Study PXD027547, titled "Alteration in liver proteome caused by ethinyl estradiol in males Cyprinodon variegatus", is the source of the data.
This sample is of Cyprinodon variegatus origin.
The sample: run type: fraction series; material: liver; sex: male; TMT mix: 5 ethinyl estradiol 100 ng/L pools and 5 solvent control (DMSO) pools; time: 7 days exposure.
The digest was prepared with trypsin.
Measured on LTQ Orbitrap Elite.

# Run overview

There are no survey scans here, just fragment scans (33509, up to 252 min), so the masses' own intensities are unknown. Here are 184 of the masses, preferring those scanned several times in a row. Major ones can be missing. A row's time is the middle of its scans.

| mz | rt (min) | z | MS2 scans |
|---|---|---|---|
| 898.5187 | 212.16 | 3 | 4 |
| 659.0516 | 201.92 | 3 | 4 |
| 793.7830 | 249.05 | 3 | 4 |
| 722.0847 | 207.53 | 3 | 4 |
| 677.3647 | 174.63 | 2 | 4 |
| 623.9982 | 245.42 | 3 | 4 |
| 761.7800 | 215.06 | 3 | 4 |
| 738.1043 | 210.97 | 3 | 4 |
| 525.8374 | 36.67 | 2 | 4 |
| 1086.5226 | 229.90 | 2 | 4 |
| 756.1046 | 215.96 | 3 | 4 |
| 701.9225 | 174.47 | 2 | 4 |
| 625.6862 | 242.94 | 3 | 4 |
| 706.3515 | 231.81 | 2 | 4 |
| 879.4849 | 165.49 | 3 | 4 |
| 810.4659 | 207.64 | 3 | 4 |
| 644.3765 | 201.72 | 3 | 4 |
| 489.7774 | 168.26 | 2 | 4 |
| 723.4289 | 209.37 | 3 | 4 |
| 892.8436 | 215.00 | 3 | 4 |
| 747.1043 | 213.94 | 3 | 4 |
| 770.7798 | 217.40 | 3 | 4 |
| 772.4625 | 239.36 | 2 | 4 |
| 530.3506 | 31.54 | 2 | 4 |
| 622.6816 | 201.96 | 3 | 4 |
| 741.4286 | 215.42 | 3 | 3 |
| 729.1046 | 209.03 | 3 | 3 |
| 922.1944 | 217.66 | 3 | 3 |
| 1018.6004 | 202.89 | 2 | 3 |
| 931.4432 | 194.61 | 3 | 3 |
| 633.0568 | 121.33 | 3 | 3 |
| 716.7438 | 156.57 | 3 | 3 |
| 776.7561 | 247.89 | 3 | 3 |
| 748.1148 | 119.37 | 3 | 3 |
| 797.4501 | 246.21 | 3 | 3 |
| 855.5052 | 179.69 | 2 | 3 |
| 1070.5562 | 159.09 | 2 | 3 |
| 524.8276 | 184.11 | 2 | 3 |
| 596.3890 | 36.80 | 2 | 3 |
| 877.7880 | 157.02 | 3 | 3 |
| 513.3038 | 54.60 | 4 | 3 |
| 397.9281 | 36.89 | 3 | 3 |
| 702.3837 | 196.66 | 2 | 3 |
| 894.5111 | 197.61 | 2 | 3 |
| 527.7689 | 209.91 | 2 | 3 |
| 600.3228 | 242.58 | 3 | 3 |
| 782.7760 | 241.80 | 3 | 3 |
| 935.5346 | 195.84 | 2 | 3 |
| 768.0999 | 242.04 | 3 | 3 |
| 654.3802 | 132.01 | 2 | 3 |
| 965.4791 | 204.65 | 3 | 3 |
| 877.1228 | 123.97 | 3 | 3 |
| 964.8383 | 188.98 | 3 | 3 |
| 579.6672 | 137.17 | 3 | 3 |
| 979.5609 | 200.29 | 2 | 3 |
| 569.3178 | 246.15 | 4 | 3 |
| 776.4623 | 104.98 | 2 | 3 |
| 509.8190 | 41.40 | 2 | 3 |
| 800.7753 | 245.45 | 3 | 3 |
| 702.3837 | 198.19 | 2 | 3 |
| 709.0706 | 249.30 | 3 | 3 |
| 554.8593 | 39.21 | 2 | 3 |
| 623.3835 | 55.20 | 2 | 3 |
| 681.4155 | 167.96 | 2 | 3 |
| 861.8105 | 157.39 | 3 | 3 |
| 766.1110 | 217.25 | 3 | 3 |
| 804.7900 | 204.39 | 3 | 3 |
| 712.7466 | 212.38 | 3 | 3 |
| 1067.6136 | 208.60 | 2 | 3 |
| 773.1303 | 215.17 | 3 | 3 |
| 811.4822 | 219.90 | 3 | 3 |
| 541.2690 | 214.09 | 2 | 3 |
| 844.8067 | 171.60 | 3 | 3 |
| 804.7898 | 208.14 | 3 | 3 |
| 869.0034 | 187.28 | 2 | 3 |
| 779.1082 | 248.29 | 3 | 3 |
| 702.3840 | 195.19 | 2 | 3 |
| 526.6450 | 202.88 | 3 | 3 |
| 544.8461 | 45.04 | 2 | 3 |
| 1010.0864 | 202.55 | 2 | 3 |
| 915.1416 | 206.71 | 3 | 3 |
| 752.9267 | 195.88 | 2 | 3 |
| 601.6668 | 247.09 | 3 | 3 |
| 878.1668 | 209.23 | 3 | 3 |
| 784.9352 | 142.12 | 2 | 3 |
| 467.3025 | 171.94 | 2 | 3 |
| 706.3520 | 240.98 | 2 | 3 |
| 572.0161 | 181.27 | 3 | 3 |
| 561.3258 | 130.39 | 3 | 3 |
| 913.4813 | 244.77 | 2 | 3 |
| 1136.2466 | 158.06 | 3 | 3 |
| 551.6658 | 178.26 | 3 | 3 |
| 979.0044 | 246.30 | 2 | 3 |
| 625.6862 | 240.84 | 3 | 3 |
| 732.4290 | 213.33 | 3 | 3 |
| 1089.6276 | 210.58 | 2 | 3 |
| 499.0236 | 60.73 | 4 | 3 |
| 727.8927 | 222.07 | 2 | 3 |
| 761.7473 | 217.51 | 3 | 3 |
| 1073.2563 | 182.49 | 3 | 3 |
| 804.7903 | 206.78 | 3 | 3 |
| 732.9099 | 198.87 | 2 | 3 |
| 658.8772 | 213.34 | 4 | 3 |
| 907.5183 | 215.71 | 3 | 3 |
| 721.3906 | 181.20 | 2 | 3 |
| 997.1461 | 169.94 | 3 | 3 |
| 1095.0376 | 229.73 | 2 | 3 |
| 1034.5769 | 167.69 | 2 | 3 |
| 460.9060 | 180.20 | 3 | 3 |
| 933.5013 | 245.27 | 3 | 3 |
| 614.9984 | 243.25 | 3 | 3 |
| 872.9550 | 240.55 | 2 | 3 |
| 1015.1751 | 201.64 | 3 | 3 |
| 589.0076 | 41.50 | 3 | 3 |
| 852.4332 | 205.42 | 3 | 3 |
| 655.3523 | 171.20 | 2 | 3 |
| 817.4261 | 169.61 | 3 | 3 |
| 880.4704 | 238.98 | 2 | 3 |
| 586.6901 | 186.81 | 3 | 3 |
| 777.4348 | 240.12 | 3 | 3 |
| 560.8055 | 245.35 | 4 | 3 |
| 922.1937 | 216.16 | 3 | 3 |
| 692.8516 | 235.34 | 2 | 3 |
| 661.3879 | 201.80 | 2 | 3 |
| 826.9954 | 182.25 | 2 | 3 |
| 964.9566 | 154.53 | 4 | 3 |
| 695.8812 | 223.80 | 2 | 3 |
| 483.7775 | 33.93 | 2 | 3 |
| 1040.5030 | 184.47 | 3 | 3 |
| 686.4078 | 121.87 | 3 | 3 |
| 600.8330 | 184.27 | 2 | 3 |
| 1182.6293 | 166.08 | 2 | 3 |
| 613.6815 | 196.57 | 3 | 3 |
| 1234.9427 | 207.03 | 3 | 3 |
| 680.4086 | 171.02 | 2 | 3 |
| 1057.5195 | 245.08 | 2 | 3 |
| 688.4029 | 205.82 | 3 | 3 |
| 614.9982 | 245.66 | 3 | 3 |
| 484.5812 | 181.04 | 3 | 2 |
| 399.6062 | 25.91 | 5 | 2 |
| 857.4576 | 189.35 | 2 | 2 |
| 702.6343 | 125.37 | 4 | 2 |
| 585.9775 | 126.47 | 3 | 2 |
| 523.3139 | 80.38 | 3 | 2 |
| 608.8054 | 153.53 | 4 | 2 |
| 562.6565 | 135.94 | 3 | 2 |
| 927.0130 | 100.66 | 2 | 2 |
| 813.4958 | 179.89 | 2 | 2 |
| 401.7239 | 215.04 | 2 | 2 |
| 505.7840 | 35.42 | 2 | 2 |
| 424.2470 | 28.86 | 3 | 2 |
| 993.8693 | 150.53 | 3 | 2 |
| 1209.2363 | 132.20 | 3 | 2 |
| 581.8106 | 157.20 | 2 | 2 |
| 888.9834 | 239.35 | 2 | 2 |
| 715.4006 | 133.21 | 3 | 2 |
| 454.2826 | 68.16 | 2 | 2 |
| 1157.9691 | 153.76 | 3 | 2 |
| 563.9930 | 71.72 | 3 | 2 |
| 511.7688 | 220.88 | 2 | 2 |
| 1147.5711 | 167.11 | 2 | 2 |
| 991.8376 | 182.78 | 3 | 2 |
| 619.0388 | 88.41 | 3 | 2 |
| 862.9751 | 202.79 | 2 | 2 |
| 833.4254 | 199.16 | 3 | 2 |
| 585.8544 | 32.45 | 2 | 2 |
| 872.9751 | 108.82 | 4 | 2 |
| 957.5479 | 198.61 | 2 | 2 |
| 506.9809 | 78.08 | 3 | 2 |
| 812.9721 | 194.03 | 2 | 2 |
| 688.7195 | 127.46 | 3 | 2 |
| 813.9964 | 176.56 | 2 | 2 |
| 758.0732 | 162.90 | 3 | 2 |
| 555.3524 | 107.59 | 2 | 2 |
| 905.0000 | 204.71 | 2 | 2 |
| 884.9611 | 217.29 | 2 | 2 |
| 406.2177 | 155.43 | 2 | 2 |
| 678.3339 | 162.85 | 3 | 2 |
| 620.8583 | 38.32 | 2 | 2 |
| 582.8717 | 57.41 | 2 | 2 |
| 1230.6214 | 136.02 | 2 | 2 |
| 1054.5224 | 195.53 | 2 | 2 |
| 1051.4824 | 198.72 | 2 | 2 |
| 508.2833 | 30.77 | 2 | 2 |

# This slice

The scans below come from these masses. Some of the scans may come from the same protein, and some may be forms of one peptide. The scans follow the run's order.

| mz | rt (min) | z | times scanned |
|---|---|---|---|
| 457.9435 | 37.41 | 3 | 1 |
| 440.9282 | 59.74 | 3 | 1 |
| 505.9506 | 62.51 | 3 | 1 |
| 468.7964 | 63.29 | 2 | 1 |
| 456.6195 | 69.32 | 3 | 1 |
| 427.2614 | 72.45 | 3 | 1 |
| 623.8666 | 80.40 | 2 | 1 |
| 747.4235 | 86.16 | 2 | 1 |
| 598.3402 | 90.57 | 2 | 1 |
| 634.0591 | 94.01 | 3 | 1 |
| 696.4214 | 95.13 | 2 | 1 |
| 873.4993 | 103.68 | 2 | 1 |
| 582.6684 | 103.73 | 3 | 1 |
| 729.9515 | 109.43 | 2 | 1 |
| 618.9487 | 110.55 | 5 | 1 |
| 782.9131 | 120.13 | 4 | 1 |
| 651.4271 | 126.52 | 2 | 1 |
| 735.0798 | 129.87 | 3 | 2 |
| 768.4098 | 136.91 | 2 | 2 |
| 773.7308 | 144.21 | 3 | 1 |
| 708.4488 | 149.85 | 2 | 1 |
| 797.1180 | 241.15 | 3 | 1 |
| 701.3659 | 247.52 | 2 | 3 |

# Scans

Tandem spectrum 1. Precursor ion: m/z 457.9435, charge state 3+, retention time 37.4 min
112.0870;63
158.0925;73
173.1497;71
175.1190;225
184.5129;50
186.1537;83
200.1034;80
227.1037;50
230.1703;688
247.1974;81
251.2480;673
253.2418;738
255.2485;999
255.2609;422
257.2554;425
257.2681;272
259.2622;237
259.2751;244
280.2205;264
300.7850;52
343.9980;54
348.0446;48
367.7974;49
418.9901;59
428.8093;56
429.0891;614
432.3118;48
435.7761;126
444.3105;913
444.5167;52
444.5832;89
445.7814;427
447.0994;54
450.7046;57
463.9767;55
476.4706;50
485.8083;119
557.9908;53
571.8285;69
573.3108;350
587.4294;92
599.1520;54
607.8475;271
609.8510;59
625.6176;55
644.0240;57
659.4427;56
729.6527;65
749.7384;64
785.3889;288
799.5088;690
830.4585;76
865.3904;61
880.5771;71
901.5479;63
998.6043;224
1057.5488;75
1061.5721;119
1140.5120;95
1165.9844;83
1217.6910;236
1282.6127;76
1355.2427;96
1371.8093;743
Top hit: [TMT6plex]-K[TMT6plex]PDAQAQR, 65%
From: RNA-binding protein 42 (A0A3Q2GKZ1), if the peptide is right
Interpreted peaks:
immonium R-NH3	112.0870
y1-NH3	158.0925
y1	175.1190
tag ion	230.1703
b4++	435.7761
y5	573.3108
b1	587.4294
y7	785.3889
b3	799.5088
b5	998.6043
p	1371.8093

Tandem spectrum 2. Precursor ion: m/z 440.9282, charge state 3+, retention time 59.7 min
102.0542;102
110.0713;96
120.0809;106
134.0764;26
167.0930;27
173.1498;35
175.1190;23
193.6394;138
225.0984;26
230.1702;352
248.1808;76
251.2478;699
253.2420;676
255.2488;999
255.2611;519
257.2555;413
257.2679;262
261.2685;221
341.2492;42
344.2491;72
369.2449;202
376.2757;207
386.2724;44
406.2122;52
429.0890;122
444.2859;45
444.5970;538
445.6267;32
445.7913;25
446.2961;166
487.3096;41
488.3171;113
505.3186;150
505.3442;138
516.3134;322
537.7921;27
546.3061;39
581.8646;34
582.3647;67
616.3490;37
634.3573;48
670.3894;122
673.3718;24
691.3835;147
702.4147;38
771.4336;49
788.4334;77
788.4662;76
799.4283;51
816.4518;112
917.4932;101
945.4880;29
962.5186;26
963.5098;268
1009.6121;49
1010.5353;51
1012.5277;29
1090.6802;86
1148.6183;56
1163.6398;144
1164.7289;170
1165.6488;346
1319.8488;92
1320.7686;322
Top hit: [TMT6plex]-RFPGEEK[TMT6plex], 95%
From: All-trans-retinol 13,14-reductase (A0A3Q2CY84)
Interpreted peaks:
immonium E	102.0542
immonium F	120.0809
b1++	193.6394
tag ion	230.1702
y1	376.2757
b1	386.2724
y2-H2O	487.3096
y2	505.3186
a2	505.3442
b2-NH3	516.3134
y3-H2O	616.3490
y3	634.3573
b4-NH3	670.3894
y4-H2O	673.3718
y4	691.3835
y5	788.4334
a5	788.4662
b5-NH3	799.4283
b5	816.4518
y6-H2O	917.4932
b6	945.4880
p	1320.7686

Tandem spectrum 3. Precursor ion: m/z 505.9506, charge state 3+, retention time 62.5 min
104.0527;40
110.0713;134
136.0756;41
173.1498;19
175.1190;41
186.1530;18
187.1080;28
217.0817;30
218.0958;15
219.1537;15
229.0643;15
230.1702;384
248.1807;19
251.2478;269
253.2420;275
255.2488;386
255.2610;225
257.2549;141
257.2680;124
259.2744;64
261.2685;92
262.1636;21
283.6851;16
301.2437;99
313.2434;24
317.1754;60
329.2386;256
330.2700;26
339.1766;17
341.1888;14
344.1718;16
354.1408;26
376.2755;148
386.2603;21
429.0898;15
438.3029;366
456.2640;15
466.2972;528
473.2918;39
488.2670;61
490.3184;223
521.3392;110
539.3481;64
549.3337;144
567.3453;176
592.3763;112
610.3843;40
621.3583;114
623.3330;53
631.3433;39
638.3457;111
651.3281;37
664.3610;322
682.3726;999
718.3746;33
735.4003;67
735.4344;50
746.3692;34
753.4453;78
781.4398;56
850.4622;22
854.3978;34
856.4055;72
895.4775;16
Top hit: [TMT6plex]-VHTDVNMNK[TMT6plex], 99%
From: NADPH--cytochrome P450 reductase (POR, A0A3Q2CN51)
Interpreted peaks:
immonium M	104.0527
immonium H	110.0713
int(TD)	217.0817
tag ion	230.1702
a1	301.2437
b1	329.2386
int(HTD)	354.1408
y1	376.2755
a2	438.3029
b2	466.2972
y2-NH3	473.2918
y2	490.3184
a3	539.3481
b3-H2O	549.3337
b3	567.3453
y3	621.3583
b4-H2O	664.3610
b4	682.3726
y4-NH3	718.3746
y4	735.4003
a5	753.4453
b5	781.4398
b6	895.4775

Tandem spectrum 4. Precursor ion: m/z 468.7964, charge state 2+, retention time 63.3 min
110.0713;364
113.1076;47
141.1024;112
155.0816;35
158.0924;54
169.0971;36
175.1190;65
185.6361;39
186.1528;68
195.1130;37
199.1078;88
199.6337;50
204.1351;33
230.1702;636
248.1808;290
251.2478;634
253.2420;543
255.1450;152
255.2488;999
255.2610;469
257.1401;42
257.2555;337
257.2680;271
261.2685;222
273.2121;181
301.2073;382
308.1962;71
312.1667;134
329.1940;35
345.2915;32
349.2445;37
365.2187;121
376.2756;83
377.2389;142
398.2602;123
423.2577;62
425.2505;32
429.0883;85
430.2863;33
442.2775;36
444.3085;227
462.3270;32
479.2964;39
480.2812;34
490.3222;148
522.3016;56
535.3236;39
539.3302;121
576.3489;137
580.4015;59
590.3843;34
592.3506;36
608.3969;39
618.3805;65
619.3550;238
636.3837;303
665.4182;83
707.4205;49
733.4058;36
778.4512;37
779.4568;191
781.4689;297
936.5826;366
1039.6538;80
Top hit: [TMT6plex]-APPLGPR, 99%
From: Histone deacetylase complex subunit SAP18 (A0A3Q2DWD0)
Interpreted peaks:
y1-NH3	158.0924
y1	175.1190
tag ion	230.1702
y2-NH3	255.1450
a1	273.2121
b1	301.2073
int(PPL)	308.1962
y3-NH3	312.1667
y3	329.1940
int(PPLG)	365.2187
b2	398.2602
y4-NH3	425.2505
y4	442.2775
y5-NH3	522.3016
y5	539.3302
a4	580.4015
b4-H2O	590.3843
b4	608.3969
y6-NH3	619.3550
y6	636.3837
b5	665.4182
p	936.5826

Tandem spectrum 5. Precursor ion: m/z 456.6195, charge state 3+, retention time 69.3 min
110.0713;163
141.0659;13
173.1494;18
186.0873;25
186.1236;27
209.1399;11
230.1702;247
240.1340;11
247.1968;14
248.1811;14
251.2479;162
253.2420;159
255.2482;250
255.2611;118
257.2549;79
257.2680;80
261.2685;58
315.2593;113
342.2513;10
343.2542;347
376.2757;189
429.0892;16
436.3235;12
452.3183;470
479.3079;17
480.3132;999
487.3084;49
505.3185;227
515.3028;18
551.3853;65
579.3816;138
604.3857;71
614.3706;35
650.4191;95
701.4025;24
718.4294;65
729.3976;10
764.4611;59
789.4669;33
Top hit: [TMT6plex]-LHVANVEK[TMT6plex], 99%
From: RNA binding motif protein 4.3 (A0A3Q2GF27)
Interpreted peaks:
immonium H	110.0713
int(AN)	186.0873
tag ion	230.1702
a1	315.2593
b1	343.2542
y1	376.2757
a2	452.3183
b2	480.3132
y2-H2O	487.3084
y2	505.3185
a3	551.3853
b3	579.3816
y3	604.3857
b4	650.4191
y4-NH3	701.4025
y4	718.4294
b5	764.4611
y5	789.4669

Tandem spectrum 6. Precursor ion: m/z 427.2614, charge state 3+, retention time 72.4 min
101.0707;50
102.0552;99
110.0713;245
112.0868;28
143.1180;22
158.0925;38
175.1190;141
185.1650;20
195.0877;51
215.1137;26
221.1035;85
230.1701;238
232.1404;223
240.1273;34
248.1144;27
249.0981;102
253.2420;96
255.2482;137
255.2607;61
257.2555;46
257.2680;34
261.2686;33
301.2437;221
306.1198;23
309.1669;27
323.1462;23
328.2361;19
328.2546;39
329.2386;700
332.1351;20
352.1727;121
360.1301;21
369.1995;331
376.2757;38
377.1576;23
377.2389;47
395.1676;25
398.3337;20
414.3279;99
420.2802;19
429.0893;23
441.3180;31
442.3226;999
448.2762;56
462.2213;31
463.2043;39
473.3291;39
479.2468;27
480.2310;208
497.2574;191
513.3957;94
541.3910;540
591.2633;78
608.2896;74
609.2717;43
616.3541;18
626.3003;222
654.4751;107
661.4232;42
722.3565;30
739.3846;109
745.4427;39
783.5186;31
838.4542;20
Top hit: [TMT6plex]-VLVLEQHGR, 99%
From: All-trans-retinol 13,14-reductase (A0A3Q2CY84)
Interpreted peaks:
immonium Q	101.0707
immonium E	102.0552
immonium H	110.0713
immonium R-NH3	112.0868
y1-NH3	158.0925
y1	175.1190
int(HG)	195.0877
y2-NH3	215.1137
tag ion	230.1701
y2	232.1404
a1	301.2437
int(QHG)	323.1462
b1	329.2386
y3-NH3	352.1727
y3	369.1995
int(EQH-H2O)	377.1576
int(EQH)	395.1676
a2	414.3279
b2	442.3226
y4-H2O	479.2468
y4-NH3	480.2310
y4	497.2574
a3	513.3957
b3	541.3910
y5-H2O	608.2896
y5-NH3	609.2717
y5	626.3003
b4	654.4751
y6-NH3	722.3565
y6	739.3846
b5	783.5186
y7	838.4542

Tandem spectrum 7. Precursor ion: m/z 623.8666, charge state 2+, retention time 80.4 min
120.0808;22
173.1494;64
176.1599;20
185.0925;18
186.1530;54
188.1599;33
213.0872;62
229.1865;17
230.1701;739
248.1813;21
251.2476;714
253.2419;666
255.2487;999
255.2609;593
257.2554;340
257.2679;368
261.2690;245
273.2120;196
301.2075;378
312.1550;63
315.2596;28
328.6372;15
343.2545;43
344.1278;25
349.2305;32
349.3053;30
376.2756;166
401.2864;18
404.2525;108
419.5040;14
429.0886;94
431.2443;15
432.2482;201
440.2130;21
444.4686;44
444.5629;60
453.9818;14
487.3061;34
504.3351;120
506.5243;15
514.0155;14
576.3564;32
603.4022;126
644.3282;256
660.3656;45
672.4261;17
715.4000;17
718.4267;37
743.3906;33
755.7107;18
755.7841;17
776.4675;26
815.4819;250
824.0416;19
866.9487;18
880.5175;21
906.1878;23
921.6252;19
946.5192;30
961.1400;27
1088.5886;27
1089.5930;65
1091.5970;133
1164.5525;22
Top hit: [TMT6plex]-AMPDVQK[TMT6plex], 99%
From: All-trans-retinol 13,14-reductase (A0A3Q2CY84)
Interpreted peaks:
tag ion	230.1701
a1	273.2120
b1	301.2075
int(PDV)	312.1550
int(MPD)	344.1278
y1	376.2756
a2	404.2525
b2	432.2482
int(PDVQ)	440.2130
y2-NH3	487.3061
y2	504.3351
y3	603.4022
b4	644.3282
a5	715.4000
y4	718.4267
b5	743.3906
y5	815.4819
y6	946.5192

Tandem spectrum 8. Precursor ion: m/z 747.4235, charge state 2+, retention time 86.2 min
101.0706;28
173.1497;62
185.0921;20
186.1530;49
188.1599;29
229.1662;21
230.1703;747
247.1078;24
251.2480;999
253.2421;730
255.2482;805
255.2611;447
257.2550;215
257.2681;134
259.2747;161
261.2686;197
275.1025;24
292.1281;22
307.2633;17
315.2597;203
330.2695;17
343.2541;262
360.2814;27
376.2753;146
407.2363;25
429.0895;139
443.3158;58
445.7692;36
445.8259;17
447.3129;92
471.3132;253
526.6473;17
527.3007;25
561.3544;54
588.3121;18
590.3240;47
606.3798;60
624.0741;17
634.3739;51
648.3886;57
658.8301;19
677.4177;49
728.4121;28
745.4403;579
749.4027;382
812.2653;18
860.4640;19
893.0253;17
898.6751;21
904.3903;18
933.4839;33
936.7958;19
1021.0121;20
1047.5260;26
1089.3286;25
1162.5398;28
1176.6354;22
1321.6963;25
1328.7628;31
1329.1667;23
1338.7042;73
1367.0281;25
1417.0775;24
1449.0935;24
Top hit: [TMT6plex]-LQYDPSNAK[TMT6plex], 99%
From: Carbonic anhydrase (A0A3Q2EHU9)
Interpreted peaks:
immonium Q	101.0706
tag ion	230.1703
a1	315.2597
b1	343.2541
y1	376.2753
a2	443.3158
y2	447.3129
b2	471.3132
y3	561.3544
a3	606.3798
b3	634.3739
y4	648.3886
y5-NH3	728.4121
y5	745.4403
b4	749.4027
y6	860.4640
b6	933.4839
b7	1047.5260

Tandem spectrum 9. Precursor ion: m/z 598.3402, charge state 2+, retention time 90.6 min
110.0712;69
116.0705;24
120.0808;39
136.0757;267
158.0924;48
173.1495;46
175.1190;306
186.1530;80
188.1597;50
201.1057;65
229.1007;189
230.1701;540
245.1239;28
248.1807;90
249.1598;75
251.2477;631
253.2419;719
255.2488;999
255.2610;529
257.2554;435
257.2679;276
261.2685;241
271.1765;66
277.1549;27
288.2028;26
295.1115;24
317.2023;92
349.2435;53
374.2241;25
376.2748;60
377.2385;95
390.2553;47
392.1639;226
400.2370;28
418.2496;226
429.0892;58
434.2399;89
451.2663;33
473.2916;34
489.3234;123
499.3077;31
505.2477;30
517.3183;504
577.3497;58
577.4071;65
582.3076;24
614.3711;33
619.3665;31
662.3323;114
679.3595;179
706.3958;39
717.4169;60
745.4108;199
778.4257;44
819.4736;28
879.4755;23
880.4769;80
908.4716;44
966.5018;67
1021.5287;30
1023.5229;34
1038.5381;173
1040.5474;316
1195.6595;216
Top hit: [TMT6plex]-STVPMYIR, 99%
From: NADPH--cytochrome P450 reductase (POR, A0A3Q2CN51)
Interpreted peaks:
immonium Y	136.0757
y1-NH3	158.0924
y1	175.1190
tag ion	230.1701
y2-NH3	271.1765
y2	288.2028
b1	317.2023
a2	390.2553
int(PMY)	392.1639
b2-H2O	400.2370
b2	418.2496
y3-NH3	434.2399
y3	451.2663
a3	489.3234
b3-H2O	499.3077
int(PMYI)	505.2477
b3	517.3183
y4	582.3076
b4	614.3711
y5-NH3	662.3323
y5	679.3595
a5	717.4169
b5	745.4108
y6	778.4257
y7	879.4755
a6	880.4769
b6	908.4716

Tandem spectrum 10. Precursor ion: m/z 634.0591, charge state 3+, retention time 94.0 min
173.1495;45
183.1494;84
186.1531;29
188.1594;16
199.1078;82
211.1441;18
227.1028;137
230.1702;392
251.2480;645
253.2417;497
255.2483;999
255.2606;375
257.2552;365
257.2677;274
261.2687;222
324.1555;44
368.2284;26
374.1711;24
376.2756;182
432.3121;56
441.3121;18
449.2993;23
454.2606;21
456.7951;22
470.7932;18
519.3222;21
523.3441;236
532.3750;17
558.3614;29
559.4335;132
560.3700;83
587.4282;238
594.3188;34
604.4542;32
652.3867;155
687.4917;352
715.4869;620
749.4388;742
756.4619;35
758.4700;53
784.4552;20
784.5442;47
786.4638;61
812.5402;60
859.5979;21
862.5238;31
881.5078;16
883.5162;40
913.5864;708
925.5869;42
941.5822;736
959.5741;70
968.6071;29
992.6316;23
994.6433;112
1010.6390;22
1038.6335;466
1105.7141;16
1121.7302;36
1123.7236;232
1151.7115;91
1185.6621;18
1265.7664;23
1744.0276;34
Top hit: [TMT6plex]-K[TMT6plex]QPEPIPEFK[TMT6plex], 99%
From: NADPH--cytochrome P450 reductase (POR, A0A3Q2CN51)
Interpreted peaks:
int(PI-CO)	183.1494
int(PE-CO)	199.1078
int(PI)	211.1441
int(PE)	227.1028
tag ion	230.1702
int(PEP)	324.1555
int(PEF)	374.1711
y1	376.2756
y2	523.3441
a1	559.4335
b1	587.4282
y3	652.3867
a2	687.4917
b2	715.4869
y4	749.4388
a3	784.5442
b3	812.5402
y5	862.5238
a4	913.5864
b4	941.5822
y6	959.5741
a5	1010.6390
b5	1038.6335
a6	1123.7236
b6	1151.7115
y8	1185.6621

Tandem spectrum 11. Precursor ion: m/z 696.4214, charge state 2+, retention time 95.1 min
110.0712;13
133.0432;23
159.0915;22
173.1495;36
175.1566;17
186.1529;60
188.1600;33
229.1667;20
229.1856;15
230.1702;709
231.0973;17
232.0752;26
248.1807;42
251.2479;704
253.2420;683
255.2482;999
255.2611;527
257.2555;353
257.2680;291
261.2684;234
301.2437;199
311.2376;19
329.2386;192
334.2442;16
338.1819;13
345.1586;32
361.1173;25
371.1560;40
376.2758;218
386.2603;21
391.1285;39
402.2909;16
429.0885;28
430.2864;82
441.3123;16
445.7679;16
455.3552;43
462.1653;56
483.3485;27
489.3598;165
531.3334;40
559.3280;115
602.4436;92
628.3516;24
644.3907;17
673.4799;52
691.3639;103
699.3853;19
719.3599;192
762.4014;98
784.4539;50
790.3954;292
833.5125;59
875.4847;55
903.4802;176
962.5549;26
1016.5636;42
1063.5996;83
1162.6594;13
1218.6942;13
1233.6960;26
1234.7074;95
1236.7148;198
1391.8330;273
Top hit: [TMT6plex]-VTEC[Carbamidomethyl]AIIK[TMT6plex], 99%
From: RNA binding motif protein 4.3 (A0A3Q2GF27)
Interpreted peaks:
immonium C(cam)	133.0432
tag ion	230.1702
a1	301.2437
b1	329.2386
int(C[Carbamidomethyl]AI)	345.1586
int(EC[Carbamidomethyl]A)	361.1173
y1	376.2758
int(TEC[Carbamidomethyl])	391.1285
a2	402.2909
b2	430.2864
int(TEC[Carbamidomethyl]A)	462.1653
y2	489.3598
a3	531.3334
b3	559.3280
y3	602.4436
y4	673.4799
a4	691.3639
b4	719.3599
a5	762.4014
b5	790.3954
y5	833.5125
a6	875.4847
b6	903.4802
y6	962.5549
b7	1016.5636
y7	1063.5996
p	1391.8330

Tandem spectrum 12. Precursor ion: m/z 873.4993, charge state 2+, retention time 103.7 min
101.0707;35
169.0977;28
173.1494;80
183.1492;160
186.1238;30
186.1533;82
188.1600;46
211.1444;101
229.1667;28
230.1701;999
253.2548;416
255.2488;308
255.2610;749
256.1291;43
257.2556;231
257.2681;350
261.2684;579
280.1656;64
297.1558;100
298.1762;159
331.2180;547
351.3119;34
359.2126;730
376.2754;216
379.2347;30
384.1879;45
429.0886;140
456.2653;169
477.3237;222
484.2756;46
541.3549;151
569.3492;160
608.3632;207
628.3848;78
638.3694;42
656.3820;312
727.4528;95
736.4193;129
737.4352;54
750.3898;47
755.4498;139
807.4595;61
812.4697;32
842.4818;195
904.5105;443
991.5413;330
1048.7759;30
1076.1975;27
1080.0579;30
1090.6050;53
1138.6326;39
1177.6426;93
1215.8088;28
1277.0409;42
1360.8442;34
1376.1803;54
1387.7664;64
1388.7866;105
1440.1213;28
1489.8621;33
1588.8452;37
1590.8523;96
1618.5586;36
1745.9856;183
Top hit: [TMT6plex]-EPISVSPAQMTK[TMT6plex], 99%
From: Carbonic anhydrase (A0A3Q2EHU9)
Interpreted peaks:
immonium Q	101.0707
int(PA)	169.0977
int(PI-CO)	183.1492
int(PI)	211.1444
tag ion	230.1701
int(SPA)	256.1291
int(PIS-H2O)	280.1656
int(PAQ)	297.1558
int(PIS)	298.1762
a1	331.2180
b1	359.2126
y1	376.2754
int(SPAQ)	384.1879
b2	456.2653
y2	477.3237
int(PISVS)	484.2756
a3	541.3549
b3	569.3492
y3	608.3632
a4	628.3848
b4-H2O	638.3694
b4	656.3820
a5	727.4528
y4	736.4193
b5-H2O	737.4352
b5	755.4498
y5	807.4595
b6	842.4818
y6	904.5105
y7	991.5413
y8	1090.6050
b9	1138.6326
y9	1177.6426
p	1745.9856

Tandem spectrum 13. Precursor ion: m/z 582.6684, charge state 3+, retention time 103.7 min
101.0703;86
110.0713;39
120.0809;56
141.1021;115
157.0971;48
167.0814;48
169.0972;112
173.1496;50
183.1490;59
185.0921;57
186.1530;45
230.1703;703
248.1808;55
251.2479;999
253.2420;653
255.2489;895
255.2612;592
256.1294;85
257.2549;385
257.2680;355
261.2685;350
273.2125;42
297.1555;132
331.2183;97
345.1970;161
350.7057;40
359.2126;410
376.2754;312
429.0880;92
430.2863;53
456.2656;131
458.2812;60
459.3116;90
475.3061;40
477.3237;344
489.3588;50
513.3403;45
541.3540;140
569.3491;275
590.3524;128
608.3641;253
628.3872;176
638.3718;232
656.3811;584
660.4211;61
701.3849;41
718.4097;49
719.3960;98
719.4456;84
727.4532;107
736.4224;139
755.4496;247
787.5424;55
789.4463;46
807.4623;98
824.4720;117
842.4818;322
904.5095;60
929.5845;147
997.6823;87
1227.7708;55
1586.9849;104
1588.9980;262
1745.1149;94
The same neutral mass as scan 12, in a different charge state and at about the same time. Recurring here: scan 12's b5, b6, y1, y2, y3, y4, y5 and y6.
Top hit: [TMT6plex]-EPISVSPAQMTK[TMT6plex], 99%
From: Carbonic anhydrase (A0A3Q2EHU9)
Interpreted peaks:
immonium Q	101.0703
tag ion	230.1703
int(SPA)	256.1294
int(PAQ)	297.1555
a1	331.2183
b1	359.2126
y1	376.2754
b2	456.2656
y2-H2O	459.3116
y2	477.3237
a3	541.3540
b3	569.3491
y3-H2O	590.3524
y3	608.3641
a4	628.3872
b4-H2O	638.3718
b4	656.3811
y4-H2O	718.4097
y4-NH3	719.3960
a5	727.4532
y4	736.4224
b5	755.4496
y5-H2O	789.4463
y5	807.4623
b6-H2O	824.4720
b6	842.4818
y6	904.5095

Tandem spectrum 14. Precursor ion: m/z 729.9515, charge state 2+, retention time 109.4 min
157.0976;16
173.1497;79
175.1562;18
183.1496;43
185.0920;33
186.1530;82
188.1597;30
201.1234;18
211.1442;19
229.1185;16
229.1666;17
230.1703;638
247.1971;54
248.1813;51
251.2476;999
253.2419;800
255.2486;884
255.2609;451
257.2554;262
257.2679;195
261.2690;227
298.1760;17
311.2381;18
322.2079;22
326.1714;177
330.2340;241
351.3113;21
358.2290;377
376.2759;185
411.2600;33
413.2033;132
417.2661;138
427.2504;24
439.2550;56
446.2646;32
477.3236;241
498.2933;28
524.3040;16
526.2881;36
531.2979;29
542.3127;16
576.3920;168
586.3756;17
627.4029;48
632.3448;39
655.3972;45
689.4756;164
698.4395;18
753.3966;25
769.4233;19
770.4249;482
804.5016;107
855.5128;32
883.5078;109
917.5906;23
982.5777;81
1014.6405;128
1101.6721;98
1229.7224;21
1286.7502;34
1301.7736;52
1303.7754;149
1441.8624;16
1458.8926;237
Top hit: [TMT6plex]-QSPIDIVTK[TMT6plex], 99%
From: Carbonic anhydrase (A0A3Q2EHU9)
Interpreted peaks:
tag ion	230.1703
int(SPI)	298.1760
int(PID)	326.1714
a1	330.2340
b1	358.2290
y1	376.2759
int(SPID)	413.2033
a2	417.2661
b2-H2O	427.2504
int(PIDI)	439.2550
y2	477.3236
b3-H2O	524.3040
b3	542.3127
y3	576.3920
a4	627.4029
b4	655.3972
y4	689.4756
b5-NH3	753.3966
b5	770.4249
y5	804.5016
a6	855.5128
b6	883.5078
y6	917.5906
b7	982.5777
y7	1014.6405
y8	1101.6721
p	1458.8926

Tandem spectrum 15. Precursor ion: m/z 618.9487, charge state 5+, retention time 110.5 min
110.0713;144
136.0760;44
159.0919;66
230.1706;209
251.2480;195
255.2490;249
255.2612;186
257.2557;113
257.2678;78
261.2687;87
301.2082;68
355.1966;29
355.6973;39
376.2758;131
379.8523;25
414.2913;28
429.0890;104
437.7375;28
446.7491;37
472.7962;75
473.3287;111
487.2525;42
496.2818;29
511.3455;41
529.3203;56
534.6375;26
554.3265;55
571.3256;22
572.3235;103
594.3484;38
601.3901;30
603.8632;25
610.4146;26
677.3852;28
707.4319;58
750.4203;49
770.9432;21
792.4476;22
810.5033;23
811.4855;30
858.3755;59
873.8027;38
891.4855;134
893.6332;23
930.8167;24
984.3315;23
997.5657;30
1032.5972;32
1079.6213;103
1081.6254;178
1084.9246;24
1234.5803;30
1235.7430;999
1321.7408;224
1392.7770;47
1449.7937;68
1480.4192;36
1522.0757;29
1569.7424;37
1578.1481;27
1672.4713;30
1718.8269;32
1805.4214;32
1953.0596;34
Top hit: [TMT6plex]-DK[TMT6plex]IEYVDAGTPITNTHYIGAPK[TMT6plex], 90%
From: All-trans-retinol 13,14-reductase (A0A3Q2CY84)
Interpreted peaks:
immonium H	110.0713
immonium Y	136.0760
tag ion	230.1706
y1	376.2758
b4++	472.7962
y2	473.3287
b5++	554.3265
y4	601.3901
b6++	603.8632
y12++	770.9432
y7-NH3	997.5657
b7	1321.7408
b8	1392.7770
b9	1449.7937

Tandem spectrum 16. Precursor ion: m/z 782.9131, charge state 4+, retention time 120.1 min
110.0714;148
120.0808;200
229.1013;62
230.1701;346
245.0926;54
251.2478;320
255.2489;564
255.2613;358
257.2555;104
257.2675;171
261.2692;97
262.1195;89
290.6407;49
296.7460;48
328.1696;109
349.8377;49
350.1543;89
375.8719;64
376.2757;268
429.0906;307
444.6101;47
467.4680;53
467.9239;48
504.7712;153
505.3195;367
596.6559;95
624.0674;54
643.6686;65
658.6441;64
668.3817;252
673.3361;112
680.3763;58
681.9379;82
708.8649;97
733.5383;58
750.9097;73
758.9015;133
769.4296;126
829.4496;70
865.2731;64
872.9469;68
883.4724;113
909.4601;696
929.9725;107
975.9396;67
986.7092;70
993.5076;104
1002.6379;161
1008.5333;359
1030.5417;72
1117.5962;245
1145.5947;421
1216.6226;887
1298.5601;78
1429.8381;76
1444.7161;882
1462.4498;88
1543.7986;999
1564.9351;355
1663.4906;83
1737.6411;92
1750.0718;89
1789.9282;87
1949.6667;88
Top hit: [TMT6plex]-GQEEVHVHAPMVISNAGIFNTYEK[TMT6plex], 99%
From: All-trans-retinol 13,14-reductase (A0A3Q2CY84)
Interpreted peaks:
immonium H	110.0714
immonium F	120.0808
int(PM)	229.1013
tag ion	230.1701
int(FN)	262.1195
int(PMV)	328.1696
y1	376.2757
b7++	504.7712
y2	505.3195
b16+++	643.6686
y3	668.3817
b4	673.3361
y4	769.4296
y5	883.4724
b6	909.4601
b17++	993.5076
b7	1008.5333
y6	1030.5417
a8	1117.5962
b8	1145.5947
b9	1216.6226
b11	1444.7161
b12	1543.7986

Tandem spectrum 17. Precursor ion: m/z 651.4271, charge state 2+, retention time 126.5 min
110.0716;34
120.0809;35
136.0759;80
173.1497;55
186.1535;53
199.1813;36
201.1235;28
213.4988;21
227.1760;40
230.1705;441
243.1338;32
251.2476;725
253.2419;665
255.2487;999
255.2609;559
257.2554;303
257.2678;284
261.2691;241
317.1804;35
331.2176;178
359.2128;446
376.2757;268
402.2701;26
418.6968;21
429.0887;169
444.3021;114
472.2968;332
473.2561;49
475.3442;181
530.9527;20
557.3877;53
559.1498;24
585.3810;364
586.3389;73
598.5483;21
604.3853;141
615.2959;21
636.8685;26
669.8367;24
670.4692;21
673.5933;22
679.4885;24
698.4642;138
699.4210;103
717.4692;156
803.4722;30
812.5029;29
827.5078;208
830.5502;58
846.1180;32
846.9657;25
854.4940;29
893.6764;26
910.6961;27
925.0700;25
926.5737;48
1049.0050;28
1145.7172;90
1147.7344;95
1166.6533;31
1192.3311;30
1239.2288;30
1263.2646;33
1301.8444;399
Top hit: [TMT6plex]-ELLLEVK[TMT6plex], 99%
From: Protein kinase C and casein kinase substrate in neurons 2 (A0A3Q2GI53)
Interpreted peaks:
tag ion	230.1705
a1	331.2176
b1	359.2128
y1	376.2757
a2	444.3021
b2	472.2968
y2	475.3442
a3	557.3877
b3	585.3810
y3	604.3853
a4	670.4692
b4	698.4642
y4	717.4692
b5	827.5078
y5	830.5502
b6	926.5737
p	1301.8444

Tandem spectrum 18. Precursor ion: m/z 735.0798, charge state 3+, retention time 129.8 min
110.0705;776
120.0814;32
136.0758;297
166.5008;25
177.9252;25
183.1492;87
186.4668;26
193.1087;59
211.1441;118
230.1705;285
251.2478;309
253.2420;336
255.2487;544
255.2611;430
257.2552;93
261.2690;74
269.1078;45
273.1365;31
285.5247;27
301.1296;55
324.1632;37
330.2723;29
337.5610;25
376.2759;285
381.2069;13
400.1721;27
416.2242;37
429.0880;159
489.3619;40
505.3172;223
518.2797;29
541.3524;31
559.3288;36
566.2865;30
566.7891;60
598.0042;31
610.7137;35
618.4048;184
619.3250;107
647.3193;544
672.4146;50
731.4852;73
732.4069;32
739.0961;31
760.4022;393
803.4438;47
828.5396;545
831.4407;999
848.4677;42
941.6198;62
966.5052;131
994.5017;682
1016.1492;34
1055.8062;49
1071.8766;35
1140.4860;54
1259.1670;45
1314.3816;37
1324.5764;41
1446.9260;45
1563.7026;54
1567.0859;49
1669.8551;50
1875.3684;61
Top hit: [TMT6plex]-GGSSEIAYHMIPIIEK[TMT6plex], 99%
From: All-trans-retinol 13,14-reductase (A0A3Q2CY84)
Interpreted peaks:
immonium H	110.0705
immonium Y	136.0758
int(IP-CO)	183.1492
int(IP)	211.1441
tag ion	230.1705
int(HM)	269.1078
int(YH-CO)	273.1365
int(YH)	301.1296
y1	376.2759
y2	505.3172
b4	518.2797
b9++	566.2865
y3	618.4048
a5	619.3250
b5	647.3193
y4	731.4852
a6	732.4069
b6	760.4022
a7	803.4438
y5	828.5396
b7	831.4407
y6	941.6198
a8	966.5052
b8	994.5017

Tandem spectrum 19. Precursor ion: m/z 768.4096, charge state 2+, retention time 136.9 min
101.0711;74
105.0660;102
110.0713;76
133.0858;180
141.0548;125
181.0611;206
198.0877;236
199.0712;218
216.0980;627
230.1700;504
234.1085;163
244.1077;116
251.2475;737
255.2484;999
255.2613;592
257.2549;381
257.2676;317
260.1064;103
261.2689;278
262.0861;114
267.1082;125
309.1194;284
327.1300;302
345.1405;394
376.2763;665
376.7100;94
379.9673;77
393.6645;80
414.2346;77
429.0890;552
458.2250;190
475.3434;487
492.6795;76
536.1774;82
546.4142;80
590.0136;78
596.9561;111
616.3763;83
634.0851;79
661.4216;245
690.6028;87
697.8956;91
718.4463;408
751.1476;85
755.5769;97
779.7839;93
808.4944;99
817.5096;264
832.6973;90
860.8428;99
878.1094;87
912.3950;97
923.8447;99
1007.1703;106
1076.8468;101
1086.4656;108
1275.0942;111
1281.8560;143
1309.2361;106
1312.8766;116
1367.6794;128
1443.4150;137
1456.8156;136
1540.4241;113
Top hit: [Acetyl]-SSQITC[Carbamidomethyl]VGWVK[TMT6plex], 99%
From: Periodic tryptophan protein 1 homolog (A0A3Q2E8Q1)
Interpreted peaks:
immonium Q	101.0711
b2-H2O	199.0712
tag ion	230.1700
b3-H2O	327.1300
b3	345.1405
y1	376.2763
b4	458.2250
y2	475.3434
y3	661.4216
y4	718.4463
y5	817.5096

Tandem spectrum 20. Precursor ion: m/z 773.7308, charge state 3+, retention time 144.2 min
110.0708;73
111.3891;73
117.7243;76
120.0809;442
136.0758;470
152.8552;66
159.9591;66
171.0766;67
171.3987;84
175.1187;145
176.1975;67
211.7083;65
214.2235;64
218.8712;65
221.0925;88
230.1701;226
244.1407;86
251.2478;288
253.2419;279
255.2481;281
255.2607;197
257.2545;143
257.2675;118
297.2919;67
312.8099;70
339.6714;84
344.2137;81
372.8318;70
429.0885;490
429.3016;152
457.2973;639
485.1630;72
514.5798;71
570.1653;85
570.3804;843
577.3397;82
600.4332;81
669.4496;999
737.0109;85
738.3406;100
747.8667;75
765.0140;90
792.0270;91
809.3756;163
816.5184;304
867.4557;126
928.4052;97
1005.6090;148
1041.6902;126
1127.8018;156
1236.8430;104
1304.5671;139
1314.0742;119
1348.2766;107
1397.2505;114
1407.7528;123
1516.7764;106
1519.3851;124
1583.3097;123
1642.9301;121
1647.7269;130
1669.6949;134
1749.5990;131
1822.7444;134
Top hit: [TMT6plex]-NIIVFYGSQTGTAEEFASR, 90%
From: NADPH--cytochrome P450 reductase (POR, A0A3Q2CN51)
Interpreted peaks:
immonium F	120.0809
immonium Y	136.0758
y1	175.1187
int(YG)	221.0925
tag ion	230.1701
y2-H2O	244.1407
b1	344.2137
a2	429.3016
b2	457.2973
b3	570.3804
b4	669.4496
y6	738.3406
y7	809.3756
b5	816.5184

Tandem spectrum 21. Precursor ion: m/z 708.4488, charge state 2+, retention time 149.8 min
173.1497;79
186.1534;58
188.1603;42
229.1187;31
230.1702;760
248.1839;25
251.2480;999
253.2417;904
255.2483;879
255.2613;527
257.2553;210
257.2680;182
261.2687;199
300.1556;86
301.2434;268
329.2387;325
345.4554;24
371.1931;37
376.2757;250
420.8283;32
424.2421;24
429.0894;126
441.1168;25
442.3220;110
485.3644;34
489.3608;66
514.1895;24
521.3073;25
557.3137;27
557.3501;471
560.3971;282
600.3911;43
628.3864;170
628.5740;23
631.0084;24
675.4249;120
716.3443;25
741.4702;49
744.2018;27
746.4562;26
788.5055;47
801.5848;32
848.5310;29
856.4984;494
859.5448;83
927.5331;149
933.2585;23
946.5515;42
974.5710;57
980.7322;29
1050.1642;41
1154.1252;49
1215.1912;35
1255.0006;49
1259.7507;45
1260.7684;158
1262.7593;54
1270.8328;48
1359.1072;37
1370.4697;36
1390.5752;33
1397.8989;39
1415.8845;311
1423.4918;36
Top hit: [TMT6plex]-VLDALDAIK[TMT6plex], 99%
From: Carbonic anhydrase (A0A3Q2EHU9)
Interpreted peaks:
tag ion	230.1702
int(LDA)	300.1556
a1	301.2434
b1	329.2387
int(ALDA)	371.1931
y1	376.2757
b2	442.3220
y2	489.3608
b3	557.3501
y3	560.3971
a4	600.3911
b4	628.3864
y4	675.4249
b5	741.4702
y5	788.5055
b6	856.4984
y6	859.5448
b7	927.5331
y7	974.5710
p	1415.8845

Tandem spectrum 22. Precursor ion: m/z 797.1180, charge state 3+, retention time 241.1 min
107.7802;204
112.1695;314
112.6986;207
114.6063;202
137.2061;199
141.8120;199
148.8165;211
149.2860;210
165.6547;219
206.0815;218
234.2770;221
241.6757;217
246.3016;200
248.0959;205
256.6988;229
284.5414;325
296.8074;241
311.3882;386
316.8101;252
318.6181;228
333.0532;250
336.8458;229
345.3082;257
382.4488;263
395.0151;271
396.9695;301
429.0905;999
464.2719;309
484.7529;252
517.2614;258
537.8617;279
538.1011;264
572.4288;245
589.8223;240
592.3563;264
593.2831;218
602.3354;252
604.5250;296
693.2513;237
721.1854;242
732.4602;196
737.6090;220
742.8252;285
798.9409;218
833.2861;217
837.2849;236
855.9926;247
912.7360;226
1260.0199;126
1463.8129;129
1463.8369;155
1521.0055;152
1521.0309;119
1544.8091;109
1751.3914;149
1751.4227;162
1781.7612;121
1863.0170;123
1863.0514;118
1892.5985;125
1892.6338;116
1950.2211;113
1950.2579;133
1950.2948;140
Top hit: not identified

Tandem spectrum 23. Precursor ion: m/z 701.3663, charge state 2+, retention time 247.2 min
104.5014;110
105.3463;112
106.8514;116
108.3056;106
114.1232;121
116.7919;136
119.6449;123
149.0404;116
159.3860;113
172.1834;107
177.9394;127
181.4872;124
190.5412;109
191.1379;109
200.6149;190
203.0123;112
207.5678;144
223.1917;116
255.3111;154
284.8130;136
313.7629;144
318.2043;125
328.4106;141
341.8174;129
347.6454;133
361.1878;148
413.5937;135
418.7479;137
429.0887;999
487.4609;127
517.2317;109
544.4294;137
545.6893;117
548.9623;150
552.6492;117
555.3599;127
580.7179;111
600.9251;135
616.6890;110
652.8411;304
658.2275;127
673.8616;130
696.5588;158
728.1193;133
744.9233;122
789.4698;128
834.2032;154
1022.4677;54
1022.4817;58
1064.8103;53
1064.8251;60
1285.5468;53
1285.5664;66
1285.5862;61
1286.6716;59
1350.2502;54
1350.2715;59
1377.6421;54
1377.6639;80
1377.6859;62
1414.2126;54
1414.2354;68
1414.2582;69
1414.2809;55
Top hit: not identified

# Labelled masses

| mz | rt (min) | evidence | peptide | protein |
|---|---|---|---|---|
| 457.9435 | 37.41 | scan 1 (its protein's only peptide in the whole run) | [TMT6plex]-K[TMT6plex]PDAQAQR (uncertain) | RNA-binding protein 42 (A0A3Q2GKZ1), if the peptide is right (rests on one peptide) |
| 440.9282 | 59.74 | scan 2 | [TMT6plex]-RFPGEEK[TMT6plex] | All-trans-retinol 13,14-reductase (A0A3Q2CY84) |
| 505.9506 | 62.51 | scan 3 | [TMT6plex]-VHTDVNMNK[TMT6plex] | POR |
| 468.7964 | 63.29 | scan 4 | [TMT6plex]-APPLGPR | Histone deacetylase complex subunit SAP18 (A0A3Q2DWD0) |
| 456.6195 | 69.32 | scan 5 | [TMT6plex]-LHVANVEK[TMT6plex] | RNA binding motif protein 4.3 (A0A3Q2GF27) |
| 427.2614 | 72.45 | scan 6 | [TMT6plex]-VLVLEQHGR | All-trans-retinol 13,14-reductase (A0A3Q2CY84) |
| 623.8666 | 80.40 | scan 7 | [TMT6plex]-AMPDVQK[TMT6plex] | All-trans-retinol 13,14-reductase (A0A3Q2CY84) |
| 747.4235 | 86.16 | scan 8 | [TMT6plex]-LQYDPSNAK[TMT6plex] | Carbonic anhydrase (A0A3Q2EHU9) |
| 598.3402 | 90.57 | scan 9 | [TMT6plex]-STVPMYIR | POR |
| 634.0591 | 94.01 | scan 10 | [TMT6plex]-K[TMT6plex]QPEPIPEFK[TMT6plex] | POR |
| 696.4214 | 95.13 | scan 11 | [TMT6plex]-VTEC[Carbamidomethyl]AIIK[TMT6plex] | RNA binding motif protein 4.3 (A0A3Q2GF27) |
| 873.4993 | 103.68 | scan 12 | [TMT6plex]-EPISVSPAQMTK[TMT6plex] | Carbonic anhydrase (A0A3Q2EHU9) |
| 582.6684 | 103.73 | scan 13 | [TMT6plex]-EPISVSPAQMTK[TMT6plex] | Carbonic anhydrase (A0A3Q2EHU9) |
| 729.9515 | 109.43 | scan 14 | [TMT6plex]-QSPIDIVTK[TMT6plex] | Carbonic anhydrase (A0A3Q2EHU9) |
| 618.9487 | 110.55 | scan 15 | [TMT6plex]-DK[TMT6plex]IEYVDAGTPITNTHYIGAPK[TMT6plex] | All-trans-retinol 13,14-reductase (A0A3Q2CY84) |
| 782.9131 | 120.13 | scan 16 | [TMT6plex]-GQEEVHVHAPMVISNAGIFNTYEK[TMT6plex] | All-trans-retinol 13,14-reductase (A0A3Q2CY84) |
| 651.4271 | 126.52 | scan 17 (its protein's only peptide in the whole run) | [TMT6plex]-ELLLEVK[TMT6plex] | Protein kinase C and casein kinase substrate in neurons 2 (A0A3Q2GI53) (rests on one peptide) |
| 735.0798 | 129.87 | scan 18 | [TMT6plex]-GGSSEIAYHMIPIIEK[TMT6plex] | All-trans-retinol 13,14-reductase (A0A3Q2CY84) |
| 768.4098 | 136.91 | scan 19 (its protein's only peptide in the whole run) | [Acetyl]-SSQITC[Carbamidomethyl]VGWVK[TMT6plex] | Periodic tryptophan protein 1 homolog (A0A3Q2E8Q1) (rests on one peptide) |
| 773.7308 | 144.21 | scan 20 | [TMT6plex]-NIIVFYGSQTGTAEEFASR | POR |
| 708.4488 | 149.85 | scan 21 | [TMT6plex]-VLDALDAIK[TMT6plex] | Carbonic anhydrase (A0A3Q2EHU9) |
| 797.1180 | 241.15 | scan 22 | unlabelled | - |
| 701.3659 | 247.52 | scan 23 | unlabelled | - |

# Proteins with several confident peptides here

- Scans 2, 6, 7, 15, 16 and 18: 6 peptides of All-trans-retinol 13,14-reductase (A0A3Q2CY84). These scans cover residues 90-98, 180-186, 291-306, 336-359, 367-373 and 508-529 of its 611 residues.
- Scans 3, 9, 10 and 20: 4 peptides of NADPH--cytochrome P450 reductase (POR, A0A3Q2CN51). These scans cover residues 46-55, 79-97, 250-258 and 505-512 of its 676 residues.
- Scans 5 and 11: 2 peptides of RNA binding motif protein 4.3 (A0A3Q2GF27). These scans cover residues 28-35 and 80-87 of its 340 residues.
- Scans 8, 12, 13, 14 and 21: 4 peptides of Carbonic anhydrase (A0A3Q2EHU9). These scans cover residues 28-36, 49-57, 159-167 and 213-224 of its 260 residues.